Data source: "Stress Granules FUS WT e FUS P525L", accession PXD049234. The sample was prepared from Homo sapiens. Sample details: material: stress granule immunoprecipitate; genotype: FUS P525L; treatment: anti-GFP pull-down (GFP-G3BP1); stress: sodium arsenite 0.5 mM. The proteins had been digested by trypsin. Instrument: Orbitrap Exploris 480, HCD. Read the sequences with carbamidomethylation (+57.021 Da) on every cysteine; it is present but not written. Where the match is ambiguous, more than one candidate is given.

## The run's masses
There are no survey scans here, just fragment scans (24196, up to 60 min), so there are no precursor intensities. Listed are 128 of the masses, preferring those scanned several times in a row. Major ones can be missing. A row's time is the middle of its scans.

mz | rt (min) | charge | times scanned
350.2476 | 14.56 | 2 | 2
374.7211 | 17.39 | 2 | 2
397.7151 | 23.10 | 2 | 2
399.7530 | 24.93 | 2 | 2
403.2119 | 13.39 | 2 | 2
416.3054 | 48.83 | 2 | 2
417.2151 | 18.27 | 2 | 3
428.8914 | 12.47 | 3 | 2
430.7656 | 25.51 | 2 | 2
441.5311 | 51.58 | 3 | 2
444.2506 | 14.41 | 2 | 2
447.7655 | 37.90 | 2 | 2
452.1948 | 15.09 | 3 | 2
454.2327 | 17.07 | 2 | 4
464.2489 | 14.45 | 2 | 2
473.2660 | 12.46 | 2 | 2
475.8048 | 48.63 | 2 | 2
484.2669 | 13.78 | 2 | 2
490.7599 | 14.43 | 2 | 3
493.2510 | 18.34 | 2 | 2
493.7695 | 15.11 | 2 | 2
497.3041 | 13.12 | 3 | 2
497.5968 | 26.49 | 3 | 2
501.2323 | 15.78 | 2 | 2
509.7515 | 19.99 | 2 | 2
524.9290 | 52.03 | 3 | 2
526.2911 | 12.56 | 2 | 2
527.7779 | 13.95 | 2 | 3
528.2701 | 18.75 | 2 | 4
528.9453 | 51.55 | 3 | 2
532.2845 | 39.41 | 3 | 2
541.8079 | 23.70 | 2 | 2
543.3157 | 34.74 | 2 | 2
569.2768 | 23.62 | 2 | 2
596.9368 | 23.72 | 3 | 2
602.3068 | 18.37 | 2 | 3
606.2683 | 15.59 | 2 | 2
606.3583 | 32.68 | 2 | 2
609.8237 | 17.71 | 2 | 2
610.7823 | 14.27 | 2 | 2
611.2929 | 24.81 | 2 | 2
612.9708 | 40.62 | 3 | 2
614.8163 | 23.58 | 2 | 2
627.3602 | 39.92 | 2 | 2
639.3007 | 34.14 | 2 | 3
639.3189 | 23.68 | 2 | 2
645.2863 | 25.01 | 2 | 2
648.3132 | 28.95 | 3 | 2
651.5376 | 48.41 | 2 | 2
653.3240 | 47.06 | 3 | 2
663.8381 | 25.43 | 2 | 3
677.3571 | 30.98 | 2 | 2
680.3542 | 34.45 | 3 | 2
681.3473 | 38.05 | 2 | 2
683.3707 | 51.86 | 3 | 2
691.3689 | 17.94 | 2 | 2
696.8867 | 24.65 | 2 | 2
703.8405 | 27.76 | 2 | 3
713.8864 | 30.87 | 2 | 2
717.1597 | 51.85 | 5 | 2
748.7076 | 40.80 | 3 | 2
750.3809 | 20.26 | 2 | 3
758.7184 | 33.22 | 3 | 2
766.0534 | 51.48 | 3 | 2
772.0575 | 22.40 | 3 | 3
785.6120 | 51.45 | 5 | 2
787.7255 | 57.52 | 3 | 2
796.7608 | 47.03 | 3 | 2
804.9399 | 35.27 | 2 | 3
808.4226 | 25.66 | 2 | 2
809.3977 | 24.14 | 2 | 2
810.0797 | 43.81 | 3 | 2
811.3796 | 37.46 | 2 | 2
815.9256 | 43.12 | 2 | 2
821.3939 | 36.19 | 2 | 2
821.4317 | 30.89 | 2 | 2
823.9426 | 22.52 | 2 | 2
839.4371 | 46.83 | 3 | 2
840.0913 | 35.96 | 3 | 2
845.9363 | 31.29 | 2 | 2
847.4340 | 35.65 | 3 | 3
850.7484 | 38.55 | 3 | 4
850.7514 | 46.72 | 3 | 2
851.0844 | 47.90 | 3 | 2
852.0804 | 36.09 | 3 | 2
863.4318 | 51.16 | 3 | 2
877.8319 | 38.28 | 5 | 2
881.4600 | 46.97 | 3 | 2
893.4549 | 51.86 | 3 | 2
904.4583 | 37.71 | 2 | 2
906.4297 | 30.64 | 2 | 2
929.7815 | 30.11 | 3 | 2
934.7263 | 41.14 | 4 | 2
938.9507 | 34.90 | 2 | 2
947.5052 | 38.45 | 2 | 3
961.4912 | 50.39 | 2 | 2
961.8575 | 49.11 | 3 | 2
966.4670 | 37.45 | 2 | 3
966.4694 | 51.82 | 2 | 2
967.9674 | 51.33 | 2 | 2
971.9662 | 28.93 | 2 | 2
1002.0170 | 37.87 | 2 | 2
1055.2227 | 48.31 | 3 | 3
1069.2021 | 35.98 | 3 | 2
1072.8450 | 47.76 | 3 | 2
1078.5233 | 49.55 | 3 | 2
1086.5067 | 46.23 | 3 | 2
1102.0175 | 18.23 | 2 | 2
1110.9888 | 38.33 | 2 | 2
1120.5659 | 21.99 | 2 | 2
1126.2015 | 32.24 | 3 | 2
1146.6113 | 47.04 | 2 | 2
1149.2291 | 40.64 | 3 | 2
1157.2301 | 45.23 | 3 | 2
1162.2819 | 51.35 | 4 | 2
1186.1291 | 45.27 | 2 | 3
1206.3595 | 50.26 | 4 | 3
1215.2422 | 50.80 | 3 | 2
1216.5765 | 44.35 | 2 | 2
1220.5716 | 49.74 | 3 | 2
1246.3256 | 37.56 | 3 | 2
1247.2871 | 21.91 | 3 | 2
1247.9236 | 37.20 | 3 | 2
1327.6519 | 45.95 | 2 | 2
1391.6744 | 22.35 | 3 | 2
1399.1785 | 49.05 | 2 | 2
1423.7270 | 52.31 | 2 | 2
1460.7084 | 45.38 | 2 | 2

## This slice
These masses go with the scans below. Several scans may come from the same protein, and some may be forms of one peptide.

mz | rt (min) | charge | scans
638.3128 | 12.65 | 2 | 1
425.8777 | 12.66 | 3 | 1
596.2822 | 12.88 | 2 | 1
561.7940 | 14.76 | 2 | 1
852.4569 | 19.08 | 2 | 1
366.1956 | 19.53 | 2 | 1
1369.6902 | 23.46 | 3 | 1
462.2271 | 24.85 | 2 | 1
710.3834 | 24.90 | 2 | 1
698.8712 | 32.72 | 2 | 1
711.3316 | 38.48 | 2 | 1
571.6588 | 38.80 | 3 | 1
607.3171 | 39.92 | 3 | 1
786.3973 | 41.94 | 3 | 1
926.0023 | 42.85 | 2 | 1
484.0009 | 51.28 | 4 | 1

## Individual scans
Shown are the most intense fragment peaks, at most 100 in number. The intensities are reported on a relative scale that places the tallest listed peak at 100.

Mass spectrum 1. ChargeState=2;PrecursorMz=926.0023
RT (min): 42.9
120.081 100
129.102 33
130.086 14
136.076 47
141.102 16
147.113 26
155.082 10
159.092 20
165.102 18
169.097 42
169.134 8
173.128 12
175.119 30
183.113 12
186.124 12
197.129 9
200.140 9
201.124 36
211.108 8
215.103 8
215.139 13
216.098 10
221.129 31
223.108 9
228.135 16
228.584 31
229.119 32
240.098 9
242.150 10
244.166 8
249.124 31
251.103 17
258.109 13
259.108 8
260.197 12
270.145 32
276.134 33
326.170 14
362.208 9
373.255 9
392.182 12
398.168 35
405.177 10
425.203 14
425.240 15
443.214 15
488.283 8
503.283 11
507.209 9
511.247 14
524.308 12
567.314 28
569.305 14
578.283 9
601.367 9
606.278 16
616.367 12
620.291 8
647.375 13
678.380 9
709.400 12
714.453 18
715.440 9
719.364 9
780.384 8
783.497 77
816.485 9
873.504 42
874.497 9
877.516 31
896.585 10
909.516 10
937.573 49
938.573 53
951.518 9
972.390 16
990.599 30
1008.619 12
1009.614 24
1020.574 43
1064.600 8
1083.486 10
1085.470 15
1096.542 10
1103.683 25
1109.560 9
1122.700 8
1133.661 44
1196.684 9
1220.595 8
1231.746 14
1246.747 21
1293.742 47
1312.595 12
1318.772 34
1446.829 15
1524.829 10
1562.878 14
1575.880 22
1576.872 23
Assigned peaks: y1+ +R = 175.12, y3+ +VV = 373.26, y4+ +D = 488.28, y5+ +L = 601.37, y6+ +L = 714.45, y7+ +Y = 877.52, y8+ +L = 990.60, y9+ +L = 1103.68, y10+ +Q = 1231.75, y11+ +S = 1318.77, y12+ +Q = 1446.83, y13+ +E = 1575.88, b2+ +FQ = 276.13, b3+ +E = 405.18, b2-NH3+ = 259.11, imm(F) = 120.08, imm(Y) = 136.08, y13+ isotope = 1576.87
Rank 1: FQEQSQLLYLLDVVR (prob. 99%)

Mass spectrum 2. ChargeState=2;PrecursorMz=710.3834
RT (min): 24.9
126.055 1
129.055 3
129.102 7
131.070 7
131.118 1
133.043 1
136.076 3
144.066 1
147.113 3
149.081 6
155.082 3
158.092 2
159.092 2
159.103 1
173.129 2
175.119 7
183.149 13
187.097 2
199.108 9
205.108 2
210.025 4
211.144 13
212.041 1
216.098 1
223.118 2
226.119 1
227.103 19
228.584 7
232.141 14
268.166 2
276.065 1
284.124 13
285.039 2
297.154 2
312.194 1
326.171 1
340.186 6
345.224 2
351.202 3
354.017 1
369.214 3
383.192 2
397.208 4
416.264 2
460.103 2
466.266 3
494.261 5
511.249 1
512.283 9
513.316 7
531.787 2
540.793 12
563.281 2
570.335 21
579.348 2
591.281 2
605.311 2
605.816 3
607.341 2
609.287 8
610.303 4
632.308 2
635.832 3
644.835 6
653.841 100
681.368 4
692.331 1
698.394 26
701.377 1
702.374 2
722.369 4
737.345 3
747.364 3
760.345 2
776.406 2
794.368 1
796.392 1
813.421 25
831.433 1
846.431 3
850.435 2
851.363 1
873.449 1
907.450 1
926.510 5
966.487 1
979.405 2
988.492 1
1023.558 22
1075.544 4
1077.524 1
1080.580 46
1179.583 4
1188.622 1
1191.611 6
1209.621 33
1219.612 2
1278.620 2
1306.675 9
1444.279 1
Assigned peaks: y1+ +R = 175.12, y2+ +G = 232.14, y3+ +I = 345.22, y4+ +A = 416.26, y5+ +P = 513.32, y6+ +G = 570.34, y7+ +Q = 698.39, y8+ +D = 813.42, y9+ +I = 926.51, y10+ +P = 1023.56, y10++ = 512.28, y11+ +G = 1080.58, y11++ = 540.79, y12+ +E = 1209.62, y12++ = 605.31, y13+ +P = 1306.68, y13++ = 653.84, b2+ +IP = 211.14, b3+ +E = 340.19, b4+ +G = 397.21, b5+ +P = 494.26, b6+ +I = 607.34, b7+ +D = 722.37, b8+ +Q = 850.44, b9+ +G = 907.45, b11+ +PA = 1075.54, b12+ +I = 1188.62, y1-NH3+ = 158.09, y7-NH3+ = 681.37, y8-NH3+ = 796.39, y11-H2O++ = 531.79, y12-H2O+ = 1191.61, y13-H2O++ = 644.84, a2+ = 183.15, a3+ = 312.19, a4+ = 369.21, a5+ = 466.27, a6+ = 579.35, parent-H2O++ = 701.38, internal-GP = 155.08, internal-PE-CO = 199.11, internal-GPA = 226.12, internal-PE = 227.10, internal-GPI = 268.17, internal-PEG = 284.12, internal-PID = 326.17, internal-GPID = 383.19, internal-PIDQG = 511.25, internal-PEGPID = 609.29, y12++ isotope = 605.82
Rank 1: IPEGPIDQGPAIGR (prob. 99%)

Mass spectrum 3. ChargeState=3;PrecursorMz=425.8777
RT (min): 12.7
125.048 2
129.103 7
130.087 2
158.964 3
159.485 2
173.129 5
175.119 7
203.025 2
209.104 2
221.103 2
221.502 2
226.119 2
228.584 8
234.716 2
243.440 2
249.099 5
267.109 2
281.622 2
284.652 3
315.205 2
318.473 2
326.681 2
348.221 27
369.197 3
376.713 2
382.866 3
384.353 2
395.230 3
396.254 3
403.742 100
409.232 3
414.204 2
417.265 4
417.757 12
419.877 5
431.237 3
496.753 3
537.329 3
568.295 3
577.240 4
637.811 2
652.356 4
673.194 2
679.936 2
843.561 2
Assigned peaks: y1+ +R = 175.12, y3+ +QQ = 431.24, y4+ +H = 568.30, y4++ = 284.65, y6++ +AL = 376.71, y9+++ +HQE = 382.87, b2+ +EH = 267.11, y8-NH3++ = 496.75, b2-H2O+ = 249.10, b5-H2O+ = 577.24, parent-H2O+++ = 419.88
Rank 1: EHQEALHQQR (prob. 99%)

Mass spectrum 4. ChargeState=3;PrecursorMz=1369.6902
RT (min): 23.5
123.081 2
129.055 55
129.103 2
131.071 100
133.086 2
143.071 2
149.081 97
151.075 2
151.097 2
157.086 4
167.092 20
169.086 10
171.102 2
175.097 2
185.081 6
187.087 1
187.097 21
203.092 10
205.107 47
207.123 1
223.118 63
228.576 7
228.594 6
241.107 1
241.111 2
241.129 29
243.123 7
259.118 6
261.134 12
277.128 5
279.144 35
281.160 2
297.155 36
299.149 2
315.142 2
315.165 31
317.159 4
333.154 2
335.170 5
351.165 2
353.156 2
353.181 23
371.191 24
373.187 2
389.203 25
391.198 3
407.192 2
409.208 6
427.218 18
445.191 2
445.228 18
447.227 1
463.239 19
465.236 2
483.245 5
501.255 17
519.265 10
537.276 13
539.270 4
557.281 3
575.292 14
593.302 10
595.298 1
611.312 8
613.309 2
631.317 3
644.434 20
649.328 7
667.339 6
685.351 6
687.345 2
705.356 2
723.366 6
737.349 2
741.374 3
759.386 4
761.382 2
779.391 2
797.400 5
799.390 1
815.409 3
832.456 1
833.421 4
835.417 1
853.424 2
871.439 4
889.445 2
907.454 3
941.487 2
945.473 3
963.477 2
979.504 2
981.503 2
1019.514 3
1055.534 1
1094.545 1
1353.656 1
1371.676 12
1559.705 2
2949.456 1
Assigned peaks: none made
Rank 1: not identified

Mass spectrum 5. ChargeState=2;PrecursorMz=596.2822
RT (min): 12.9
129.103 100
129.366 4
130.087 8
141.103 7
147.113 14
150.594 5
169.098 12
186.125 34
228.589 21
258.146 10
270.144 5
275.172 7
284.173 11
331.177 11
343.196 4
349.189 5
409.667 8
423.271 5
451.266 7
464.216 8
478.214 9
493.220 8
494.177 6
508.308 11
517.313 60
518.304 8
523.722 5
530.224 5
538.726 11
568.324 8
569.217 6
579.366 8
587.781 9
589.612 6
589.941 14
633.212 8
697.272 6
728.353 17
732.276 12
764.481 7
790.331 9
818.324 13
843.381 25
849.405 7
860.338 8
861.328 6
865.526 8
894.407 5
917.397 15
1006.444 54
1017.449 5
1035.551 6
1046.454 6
Assigned peaks: y1+ +K = 147.11, y2+ +Q = 275.17, y5+ +GHV = 568.32, y6+ +C = 728.35, y7+ +D = 843.38, y8+ +Y = 1006.44, b2+ +GK = 186.13, b3+ +Y = 349.19, b4+ +D = 464.22, b7+ +CGH = 818.32, b7++ = 409.67, b8+ +V = 917.40, y1-H2O+ = 129.10, y1-NH3+ = 130.09, y2-NH3+ = 258.15, b2-NH3+ = 169.10, b3-H2O+ = 331.18, a7+ = 790.33
Rank 1: GKYDCGHVQK (prob. 99%)

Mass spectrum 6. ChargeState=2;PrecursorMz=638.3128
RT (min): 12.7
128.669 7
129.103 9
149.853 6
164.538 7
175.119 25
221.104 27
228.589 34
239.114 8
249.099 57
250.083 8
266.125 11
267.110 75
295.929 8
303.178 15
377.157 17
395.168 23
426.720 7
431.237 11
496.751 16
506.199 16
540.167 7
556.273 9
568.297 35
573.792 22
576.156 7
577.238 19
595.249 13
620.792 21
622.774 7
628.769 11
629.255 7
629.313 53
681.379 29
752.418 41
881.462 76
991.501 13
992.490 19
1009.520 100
Same neutral mass as scan 3, in a different charge state and at about the same time. Recurring here: scan 3's b2+, y1+, y3+ and y4+.
Assigned peaks: y1+ +R = 175.12, y2+ +Q = 303.18, y3+ +Q = 431.24, y4+ +H = 568.30, y5+ +L = 681.38, y6+ +A = 752.42, y7+ +E = 881.46, y8+ +Q = 1009.52, y9++ +H = 573.79, b2+ +EH = 267.11, b3+ +Q = 395.17, b5+ +EA = 595.25, y8-H2O+ = 991.50, y8-NH3+ = 992.49, y8-NH3++ = 496.75, b2-H2O+ = 249.10, b3-H2O+ = 377.16, b4-H2O+ = 506.20, b5-H2O+ = 577.24, a2+ = 239.11, parent-H2O++ = 629.31, internal-HQ = 266.13
Rank 1: EHQEALHQQR (prob. 99%)

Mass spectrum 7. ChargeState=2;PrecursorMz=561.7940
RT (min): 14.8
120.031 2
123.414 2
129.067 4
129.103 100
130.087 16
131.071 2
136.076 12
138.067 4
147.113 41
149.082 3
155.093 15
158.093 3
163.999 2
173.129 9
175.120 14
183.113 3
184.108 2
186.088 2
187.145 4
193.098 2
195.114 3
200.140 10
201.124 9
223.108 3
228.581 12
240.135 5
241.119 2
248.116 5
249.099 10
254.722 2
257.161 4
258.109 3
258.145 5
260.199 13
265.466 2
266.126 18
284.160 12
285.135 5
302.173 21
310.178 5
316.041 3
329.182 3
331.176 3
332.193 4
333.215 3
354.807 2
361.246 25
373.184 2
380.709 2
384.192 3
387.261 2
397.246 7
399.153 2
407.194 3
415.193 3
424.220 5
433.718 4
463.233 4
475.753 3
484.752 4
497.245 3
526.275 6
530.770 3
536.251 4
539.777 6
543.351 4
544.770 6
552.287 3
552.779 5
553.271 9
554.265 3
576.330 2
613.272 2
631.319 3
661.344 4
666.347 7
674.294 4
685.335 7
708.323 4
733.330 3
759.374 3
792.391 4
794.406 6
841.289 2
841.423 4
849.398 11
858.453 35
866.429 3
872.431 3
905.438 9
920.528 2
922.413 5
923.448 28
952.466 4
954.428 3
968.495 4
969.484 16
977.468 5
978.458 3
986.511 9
Assigned peaks: y1+ +K = 147.11, y2+ +Y = 310.18, y3+ +N = 424.22, y5+ +IE = 666.35, y6+ +Q = 794.41, y7+ +E = 923.45, y8++ +K = 526.28, b2+ +AK = 200.14, b3+ +E = 329.18, y1-H2O+ = 129.10, y1-NH3+ = 130.09, y3-NH3+ = 407.19, y7-H2O+ = 905.44, b2-NH3+ = 183.11, imm(Y) = 136.08
Rank 1: AKEQIENYK (prob. 99%)

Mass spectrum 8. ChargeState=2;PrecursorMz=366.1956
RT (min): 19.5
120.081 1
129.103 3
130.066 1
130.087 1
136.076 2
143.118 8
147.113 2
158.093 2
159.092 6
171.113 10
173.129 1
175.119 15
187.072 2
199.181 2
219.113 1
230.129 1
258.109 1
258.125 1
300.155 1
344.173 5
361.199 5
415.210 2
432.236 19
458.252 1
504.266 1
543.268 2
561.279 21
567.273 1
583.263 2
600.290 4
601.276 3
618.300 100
Assigned peaks: none made
Rank 1: no reliable match

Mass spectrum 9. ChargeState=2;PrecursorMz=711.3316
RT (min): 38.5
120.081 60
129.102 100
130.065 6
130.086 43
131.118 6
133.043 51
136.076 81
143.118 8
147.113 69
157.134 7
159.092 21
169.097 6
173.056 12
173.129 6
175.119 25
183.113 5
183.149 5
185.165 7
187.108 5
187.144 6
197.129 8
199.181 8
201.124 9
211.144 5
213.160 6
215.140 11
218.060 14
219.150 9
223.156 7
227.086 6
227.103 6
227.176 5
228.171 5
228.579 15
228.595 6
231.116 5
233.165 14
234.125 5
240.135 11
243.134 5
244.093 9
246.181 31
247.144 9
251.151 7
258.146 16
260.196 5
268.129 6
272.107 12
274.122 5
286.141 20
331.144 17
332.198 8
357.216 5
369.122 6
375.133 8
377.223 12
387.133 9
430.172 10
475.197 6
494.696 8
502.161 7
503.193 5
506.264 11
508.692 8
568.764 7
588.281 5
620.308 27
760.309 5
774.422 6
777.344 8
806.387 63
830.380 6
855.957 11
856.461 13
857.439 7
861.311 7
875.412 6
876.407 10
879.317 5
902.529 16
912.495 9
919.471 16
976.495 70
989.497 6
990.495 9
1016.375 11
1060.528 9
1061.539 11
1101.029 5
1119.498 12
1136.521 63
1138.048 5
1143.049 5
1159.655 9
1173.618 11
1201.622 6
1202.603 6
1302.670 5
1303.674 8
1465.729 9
Assigned peaks: y1+ +K = 147.11, y2+ +V = 246.18, y3+ +M = 377.22, y4+ +E = 506.26, y5+ +N = 620.31, y6+ +W = 806.39, y7+ +L = 919.47, y8+ +G = 976.50, y9+ +C = 1136.52, y9++ = 568.76, b2+ +DG = 173.06, b3+ +L = 286.14, b5+ +CG = 503.19, y1-H2O+ = 129.10, y1-NH3+ = 130.09, y2-H2O+ = 228.17, y9-NH3+ = 1119.50, b3-H2O+ = 268.13, a3+ = 258.15, a5+ = 475.20, internal-GLC = 331.14, internal-NEM = 375.13, internal-WNE = 430.17, imm(C(cam)) = 133.04, imm(W) = 159.09
Rank 1: DGLCGLWNEMVK (prob. 99%)

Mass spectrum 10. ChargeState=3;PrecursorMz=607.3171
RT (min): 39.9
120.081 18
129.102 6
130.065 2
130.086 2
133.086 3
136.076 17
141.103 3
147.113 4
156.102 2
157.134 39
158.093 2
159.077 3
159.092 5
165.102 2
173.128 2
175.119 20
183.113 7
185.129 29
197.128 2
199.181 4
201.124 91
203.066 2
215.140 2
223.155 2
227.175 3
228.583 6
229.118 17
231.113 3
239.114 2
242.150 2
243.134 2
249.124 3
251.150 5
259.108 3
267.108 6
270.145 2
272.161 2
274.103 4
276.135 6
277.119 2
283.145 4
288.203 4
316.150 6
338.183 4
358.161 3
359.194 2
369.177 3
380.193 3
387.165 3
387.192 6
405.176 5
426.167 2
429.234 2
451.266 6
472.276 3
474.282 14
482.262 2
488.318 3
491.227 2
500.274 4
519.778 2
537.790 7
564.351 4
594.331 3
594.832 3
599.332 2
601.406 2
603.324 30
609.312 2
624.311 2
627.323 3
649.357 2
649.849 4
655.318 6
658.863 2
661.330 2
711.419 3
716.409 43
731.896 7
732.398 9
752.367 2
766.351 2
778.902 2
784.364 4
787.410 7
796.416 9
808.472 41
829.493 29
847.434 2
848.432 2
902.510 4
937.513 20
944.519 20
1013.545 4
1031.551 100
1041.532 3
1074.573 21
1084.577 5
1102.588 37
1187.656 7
Assigned peaks: y1+ +R = 175.12, y2+ +Y = 338.18, y3+ +L = 451.27, y4+ +L = 564.35, y5+ +F = 711.42, y6+ +P = 808.47, y7+ +E = 937.51, y8+ +H = 1074.57, y8++ = 537.79, y9+ +L = 1187.66, y9++ = 594.33, y11++ +FQ = 731.90, y12++ +E = 796.42, b2+ +DL = 229.12, b3+ +E = 358.16, y1-NH3+ = 158.09, y10-H2O++ = 649.36, y10-NH3++ = 649.85, y12-H2O++ = 787.41, a2+ = 201.12, internal-LHE = 380.19, internal-EFQ-H2O = 387.17, internal-EFQ = 405.18, imm(F) = 120.08, imm(Y) = 136.08, y9++ isotope = 594.83, y11++ isotope = 732.40
Rank 1: DLEFQLHEPFLLYR (prob. 99%)

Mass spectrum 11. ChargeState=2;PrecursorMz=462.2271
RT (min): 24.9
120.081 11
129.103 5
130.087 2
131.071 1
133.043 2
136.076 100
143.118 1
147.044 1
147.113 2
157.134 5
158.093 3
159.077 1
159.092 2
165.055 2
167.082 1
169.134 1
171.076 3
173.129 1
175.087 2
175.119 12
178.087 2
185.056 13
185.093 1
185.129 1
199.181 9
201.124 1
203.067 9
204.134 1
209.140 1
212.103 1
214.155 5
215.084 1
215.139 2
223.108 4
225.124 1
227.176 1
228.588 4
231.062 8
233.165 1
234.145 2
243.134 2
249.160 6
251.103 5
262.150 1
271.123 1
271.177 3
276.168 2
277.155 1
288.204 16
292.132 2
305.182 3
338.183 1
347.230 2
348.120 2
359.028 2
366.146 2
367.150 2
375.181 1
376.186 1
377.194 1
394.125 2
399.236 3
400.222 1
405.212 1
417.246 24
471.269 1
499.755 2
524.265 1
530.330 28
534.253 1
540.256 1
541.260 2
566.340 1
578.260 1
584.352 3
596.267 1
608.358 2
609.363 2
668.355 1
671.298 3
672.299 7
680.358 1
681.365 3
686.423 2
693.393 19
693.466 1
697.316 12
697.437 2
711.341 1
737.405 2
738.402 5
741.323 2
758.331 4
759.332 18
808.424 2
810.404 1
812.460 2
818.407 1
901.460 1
Assigned peaks: y1+ +R = 175.12, y2+ +L = 288.20, y3+ +E = 417.25, y4+ +I = 530.33, y5+ +Y = 693.39, y6+ +D = 808.42, b2+ +DD = 231.06, b3+ +Y = 394.13, y1-NH3+ = 158.09, y2-NH3+ = 271.18, y3-H2O+ = 399.24, y3-NH3+ = 400.22, a2+ = 203.07, internal-IE-CO = 215.14, internal-IE-H2O = 225.12, internal-IE = 243.13, internal-YI-CO = 249.16, internal-YI = 277.16, imm(Y) = 136.08
Rank 1: DDYIELR (prob. 99%)

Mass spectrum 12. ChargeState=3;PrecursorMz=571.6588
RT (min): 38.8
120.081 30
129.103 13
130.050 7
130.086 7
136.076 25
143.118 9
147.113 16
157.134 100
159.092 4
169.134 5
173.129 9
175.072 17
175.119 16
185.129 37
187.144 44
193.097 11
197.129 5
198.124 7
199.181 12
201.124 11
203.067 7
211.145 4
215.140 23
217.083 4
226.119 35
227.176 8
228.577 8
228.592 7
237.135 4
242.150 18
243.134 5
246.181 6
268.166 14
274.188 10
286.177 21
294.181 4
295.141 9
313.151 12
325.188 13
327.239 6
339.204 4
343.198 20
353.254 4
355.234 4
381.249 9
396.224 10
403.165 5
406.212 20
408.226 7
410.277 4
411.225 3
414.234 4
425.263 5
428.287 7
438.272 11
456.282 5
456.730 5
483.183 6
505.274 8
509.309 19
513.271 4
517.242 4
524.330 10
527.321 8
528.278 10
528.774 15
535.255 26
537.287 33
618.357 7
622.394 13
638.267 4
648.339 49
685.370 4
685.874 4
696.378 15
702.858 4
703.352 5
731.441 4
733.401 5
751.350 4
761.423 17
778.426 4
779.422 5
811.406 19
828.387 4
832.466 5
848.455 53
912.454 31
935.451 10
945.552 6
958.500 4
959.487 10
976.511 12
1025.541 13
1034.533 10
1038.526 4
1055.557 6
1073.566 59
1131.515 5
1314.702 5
Assigned peaks: y1+ +K = 147.11, y2+ +V = 246.18, y3+ +C = 406.21, y4+ +E = 535.26, y5+ +I = 648.34, y6+ +I = 761.42, y7+ +S = 848.46, y8+ +Q = 976.51, y9+ +P = 1073.57, y9++ = 537.29, y12+ +AGI = 1314.70, b2+ +AI = 185.13, b3+ +T = 286.18, b6+ +IAG = 527.32, y1-H2O+ = 129.10, y1-NH3+ = 130.09, y4-H2O+ = 517.24, y8-H2O+ = 958.50, y8-NH3+ = 959.49, y9-H2O+ = 1055.56, y9-H2O++ = 528.28, y9-NH3++ = 528.77, b3-H2O+ = 268.17, b4-H2O+ = 381.25, b6-H2O+ = 509.31, b7-H2O+ = 622.39, a2+ = 157.13, internal-SI-CO = 173.13, internal-IT-CO = 187.14, internal-IT-H2O = 197.13, internal-PQ-CO = 198.12, internal-II-CO = 199.18, internal-SI = 201.12, internal-IP = 211.15, internal-IT = 215.14, internal-PQ = 226.12, internal-II = 227.18, internal-IAG = 242.15, internal-IE = 243.13, internal-PQS-H2O = 295.14, internal-PQS = 313.15, internal-IPQ = 339.20, internal-TIAG = 343.20, internal-IAGI = 355.23, internal-GIPQ = 396.22, internal-IEC = 403.17
Rank 1: AITIAGIPQSIIECVK (prob. 98%)
Apparently also in the isolation window: DSSQVHPLAVLLLTDGDVHIR (4+), giving y1+ = 175.12, b2+ = 203.07, y3+ = 425.26, y4+ = 524.33, y6+ = 696.38, y7+ = 811.41, y8+ = 912.45, y9+ = 1025.54, b10+ = 1034.53

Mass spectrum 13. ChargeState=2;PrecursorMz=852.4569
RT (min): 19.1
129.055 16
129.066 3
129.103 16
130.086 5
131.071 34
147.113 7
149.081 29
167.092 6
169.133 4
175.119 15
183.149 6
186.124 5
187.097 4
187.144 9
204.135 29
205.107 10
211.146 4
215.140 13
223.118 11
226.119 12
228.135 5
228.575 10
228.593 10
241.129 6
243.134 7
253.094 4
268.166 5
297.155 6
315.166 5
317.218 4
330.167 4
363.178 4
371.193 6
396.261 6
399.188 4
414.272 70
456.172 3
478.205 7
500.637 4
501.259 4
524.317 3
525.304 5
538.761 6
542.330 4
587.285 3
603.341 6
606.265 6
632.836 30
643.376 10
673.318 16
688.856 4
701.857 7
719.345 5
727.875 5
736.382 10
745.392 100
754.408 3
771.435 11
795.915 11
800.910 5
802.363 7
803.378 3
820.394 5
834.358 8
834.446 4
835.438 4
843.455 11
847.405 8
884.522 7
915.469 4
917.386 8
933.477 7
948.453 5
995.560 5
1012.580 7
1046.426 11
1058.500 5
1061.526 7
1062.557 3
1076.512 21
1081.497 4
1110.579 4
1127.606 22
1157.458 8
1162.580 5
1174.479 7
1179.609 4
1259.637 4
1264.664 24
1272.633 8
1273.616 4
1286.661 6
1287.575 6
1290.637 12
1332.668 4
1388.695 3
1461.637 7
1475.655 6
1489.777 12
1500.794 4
Assigned peaks: y1+ +K = 147.11, y2+ +G = 204.14, y3+ +L = 317.22, y4+ +P = 414.27, y5+ +Q = 542.33, y6+ +T = 643.38, y7+ +Q = 771.44, y8+ +I = 884.52, y9+ +Q = 1012.58, y10+ +D = 1127.61, y11+ +H = 1264.66, y11++ = 632.84, y13+ +PQ = 1489.78, y13++ = 745.39, y14++ +T = 795.92, b2+ +LT = 215.14, b7+ = 820.39, b8+ +I = 933.48, b10+ +QT = 1162.58, b11+ +Q = 1290.64, b13+ +PL = 1500.79, y1-H2O+ = 129.10, y1-NH3+ = 130.09, y2-H2O+ = 186.12, y4-H2O+ = 396.26, y5-NH3+ = 525.30, y7-NH3+ = 754.41, y9-NH3+ = 995.56, y10-NH3+ = 1110.58, y13-H2O++ = 736.38, b8-H2O+ = 915.47, b11-H2O+ = 1272.63, b11-NH3+ = 1273.62, a2+ = 187.14, parent-H2O++ = 843.46, internal-PL-CO = 183.15, internal-PL = 211.15, internal-PQ = 226.12, internal-HD = 253.09, internal-PLG = 268.17, internal-PQH = 363.18, internal-PQHD = 478.21, internal-PQHDQ = 606.27, internal-PQHDQI = 719.35
Rank 1: LTPQHDQIQTQPLGK (prob. 99%)

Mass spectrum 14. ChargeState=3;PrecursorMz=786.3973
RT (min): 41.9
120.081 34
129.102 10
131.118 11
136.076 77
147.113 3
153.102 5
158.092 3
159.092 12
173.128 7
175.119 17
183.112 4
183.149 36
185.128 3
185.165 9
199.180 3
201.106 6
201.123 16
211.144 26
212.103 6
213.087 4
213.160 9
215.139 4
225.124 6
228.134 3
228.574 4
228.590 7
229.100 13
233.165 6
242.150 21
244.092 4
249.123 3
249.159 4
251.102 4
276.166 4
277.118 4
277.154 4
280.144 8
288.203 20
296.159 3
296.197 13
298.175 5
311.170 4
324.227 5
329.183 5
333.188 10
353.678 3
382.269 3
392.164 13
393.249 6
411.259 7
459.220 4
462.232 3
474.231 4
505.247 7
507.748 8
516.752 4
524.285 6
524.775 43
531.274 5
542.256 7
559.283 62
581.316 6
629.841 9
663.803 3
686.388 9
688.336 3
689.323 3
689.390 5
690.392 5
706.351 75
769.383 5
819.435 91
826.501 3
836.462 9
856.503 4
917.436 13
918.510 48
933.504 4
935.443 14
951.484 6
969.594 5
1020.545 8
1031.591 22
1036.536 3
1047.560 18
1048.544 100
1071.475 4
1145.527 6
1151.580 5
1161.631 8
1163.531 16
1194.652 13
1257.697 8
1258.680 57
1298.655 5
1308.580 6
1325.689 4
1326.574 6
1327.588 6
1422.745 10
Assigned peaks: y1+ +R = 175.12, y2+ +T = 276.17, y3+ +G = 333.19, y4+ +E = 462.23, y5+ +P = 559.28, y5++ = 280.14, y6++ +F = 353.68, y7+ +I = 819.44, y8+ +V = 918.51, y9+ +L = 1031.59, y10+ +Y = 1194.65, y11+ +M = 1325.69, y12+ +P = 1422.75, b2+ +LQ = 242.15, b3+ +S = 329.18, b6+ +YVD = 706.35, b9+ +AGT = 935.44, b11+ +PM = 1163.53, y1-NH3+ = 158.09, y5-NH3+ = 542.26, b2-NH3+ = 225.12, b3-H2O+ = 311.17, b4-H2O+ = 474.23, b6-H2O+ = 688.34, b6-NH3+ = 689.32, b9-H2O+ = 917.44, b11-H2O+ = 1145.53, b12-H2O+ = 1308.58, internal-LV-CO = 185.17, internal-PM-CO = 201.11, internal-LV = 213.16, internal-PM = 229.10, internal-DAG = 244.09, internal-YL-CO = 249.16, internal-SY = 251.10, internal-YL = 277.15, internal-PMY = 392.16, internal-PMYL = 505.25, imm(F) = 120.08, imm(Y) = 136.08
Rank 1: LQSYVDAGTPMYLVIFPEGTR (prob. 99%)

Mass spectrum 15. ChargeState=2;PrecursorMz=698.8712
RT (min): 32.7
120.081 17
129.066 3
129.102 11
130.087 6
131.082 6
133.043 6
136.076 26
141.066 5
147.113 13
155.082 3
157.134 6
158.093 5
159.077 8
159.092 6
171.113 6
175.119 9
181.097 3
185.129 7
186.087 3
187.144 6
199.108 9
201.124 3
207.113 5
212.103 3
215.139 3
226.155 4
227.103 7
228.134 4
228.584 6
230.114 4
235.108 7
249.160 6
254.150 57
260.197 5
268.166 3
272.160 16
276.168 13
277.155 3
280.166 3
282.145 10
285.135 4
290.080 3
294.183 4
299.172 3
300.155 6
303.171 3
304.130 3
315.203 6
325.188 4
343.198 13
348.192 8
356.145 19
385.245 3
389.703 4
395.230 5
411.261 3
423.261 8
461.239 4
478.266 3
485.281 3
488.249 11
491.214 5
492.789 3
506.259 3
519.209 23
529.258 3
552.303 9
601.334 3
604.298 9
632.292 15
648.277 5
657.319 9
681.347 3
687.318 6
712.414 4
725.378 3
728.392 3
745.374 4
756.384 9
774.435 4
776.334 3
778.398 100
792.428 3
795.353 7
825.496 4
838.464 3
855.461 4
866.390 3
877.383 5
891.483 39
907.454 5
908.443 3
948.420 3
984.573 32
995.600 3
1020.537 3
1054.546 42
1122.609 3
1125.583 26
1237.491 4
Assigned peaks: y1+ +K = 147.11, y2+ +I = 260.20, y3+ +Y = 423.26, y4+ +E = 552.30, y5+ +E = 681.35, y6+ +P = 778.40, y6++ = 389.70, y7+ +L = 891.48, y8+ +Y = 1054.55, y9+ +A = 1125.58, b2+ +GT = 159.08, b3+ +L = 272.16, b4+ +A = 343.20, b5+ +Y = 506.26, y1-H2O+ = 129.10, y1-NH3+ = 130.09, b2-H2O+ = 141.07, b3-H2O+ = 254.15, b4-H2O+ = 325.19, b5-H2O+ = 488.25, b6-H2O+ = 601.33, a2+ = 131.08, a4+ = 315.20, a5+ = 478.27, internal-LA-CO = 157.13, internal-LA = 185.13, internal-TL-CO = 187.14, internal-PE-CO = 199.11, internal-AY-CO = 207.11, internal-TL = 215.14, internal-PE = 227.10, internal-AY = 235.11, internal-YL-CO = 249.16, internal-YL = 277.16, internal-LAY = 348.19, internal-PEE = 356.15, internal-PEEY = 519.21, internal-PEEYI = 632.29, imm(Y) = 136.08
Rank 1: GTLAYLPEEYIK (prob. 99%)

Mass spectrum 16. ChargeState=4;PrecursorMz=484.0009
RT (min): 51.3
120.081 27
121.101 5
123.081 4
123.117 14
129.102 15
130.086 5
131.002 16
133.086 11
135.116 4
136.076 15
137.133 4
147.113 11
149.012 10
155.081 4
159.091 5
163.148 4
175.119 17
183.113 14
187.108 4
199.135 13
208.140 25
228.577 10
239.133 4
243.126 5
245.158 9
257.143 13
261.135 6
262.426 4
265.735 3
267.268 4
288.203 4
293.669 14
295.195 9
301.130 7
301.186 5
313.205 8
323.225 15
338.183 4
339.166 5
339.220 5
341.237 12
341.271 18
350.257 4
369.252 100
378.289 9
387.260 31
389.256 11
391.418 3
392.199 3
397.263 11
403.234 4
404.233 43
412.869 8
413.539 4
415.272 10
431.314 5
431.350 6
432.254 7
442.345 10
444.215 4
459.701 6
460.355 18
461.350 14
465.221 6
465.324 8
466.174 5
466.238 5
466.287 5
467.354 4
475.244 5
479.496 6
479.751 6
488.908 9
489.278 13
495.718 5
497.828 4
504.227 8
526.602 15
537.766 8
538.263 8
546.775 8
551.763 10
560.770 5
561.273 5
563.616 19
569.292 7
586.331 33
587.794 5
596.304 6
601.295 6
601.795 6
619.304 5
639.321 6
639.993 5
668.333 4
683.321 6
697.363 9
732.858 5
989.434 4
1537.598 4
Assigned peaks: none made
Rank 1: no peptide assigned

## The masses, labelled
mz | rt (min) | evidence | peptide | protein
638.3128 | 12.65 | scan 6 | EHQEALHQQR | GOLIM4
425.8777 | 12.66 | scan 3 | EHQEALHQQR | GOLIM4
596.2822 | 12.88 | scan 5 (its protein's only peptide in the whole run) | GKYDCGHVQK | MRPS12 (rests on one peptide)
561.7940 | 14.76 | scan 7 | AKEQIENYK | FUT8
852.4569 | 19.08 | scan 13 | LTPQHDQIQTQPLGK | DCP1A
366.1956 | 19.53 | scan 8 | unlabelled | -
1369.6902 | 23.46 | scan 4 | unlabelled | -
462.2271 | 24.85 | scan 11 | DDYIELR | DCP2
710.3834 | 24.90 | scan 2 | IPEGPIDQGPAIGR | FUT8
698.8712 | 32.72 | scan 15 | GTLAYLPEEYIK | IRAK1
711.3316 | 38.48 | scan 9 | DGLCGLWNEMVK | HERC2
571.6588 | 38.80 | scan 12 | AITIAGIPQSIIECVK | PCBP2
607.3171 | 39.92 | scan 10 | DLEFQLHEPFLLYR | DCP1A
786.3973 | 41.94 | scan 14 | LQSYVDAGTPMYLVIFPEGTR | AGPAT5
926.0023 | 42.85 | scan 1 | FQEQSQLLYLLDVVR | URB1
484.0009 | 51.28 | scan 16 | unlabelled | -

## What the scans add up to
- Scans 2 and 7: 2 peptides of Alpha-(1,6)-fucosyltransferase (FUT8, Q9BYC5). These scans cover residues 69-82 and 93-101 of its 575 residues.
- Scans 10 and 13: 2 peptides of mRNA-decapping enzyme 1A (DCP1A, Q9NPI6). These scans cover residues 85-98 and 400-414 of its 582 residues.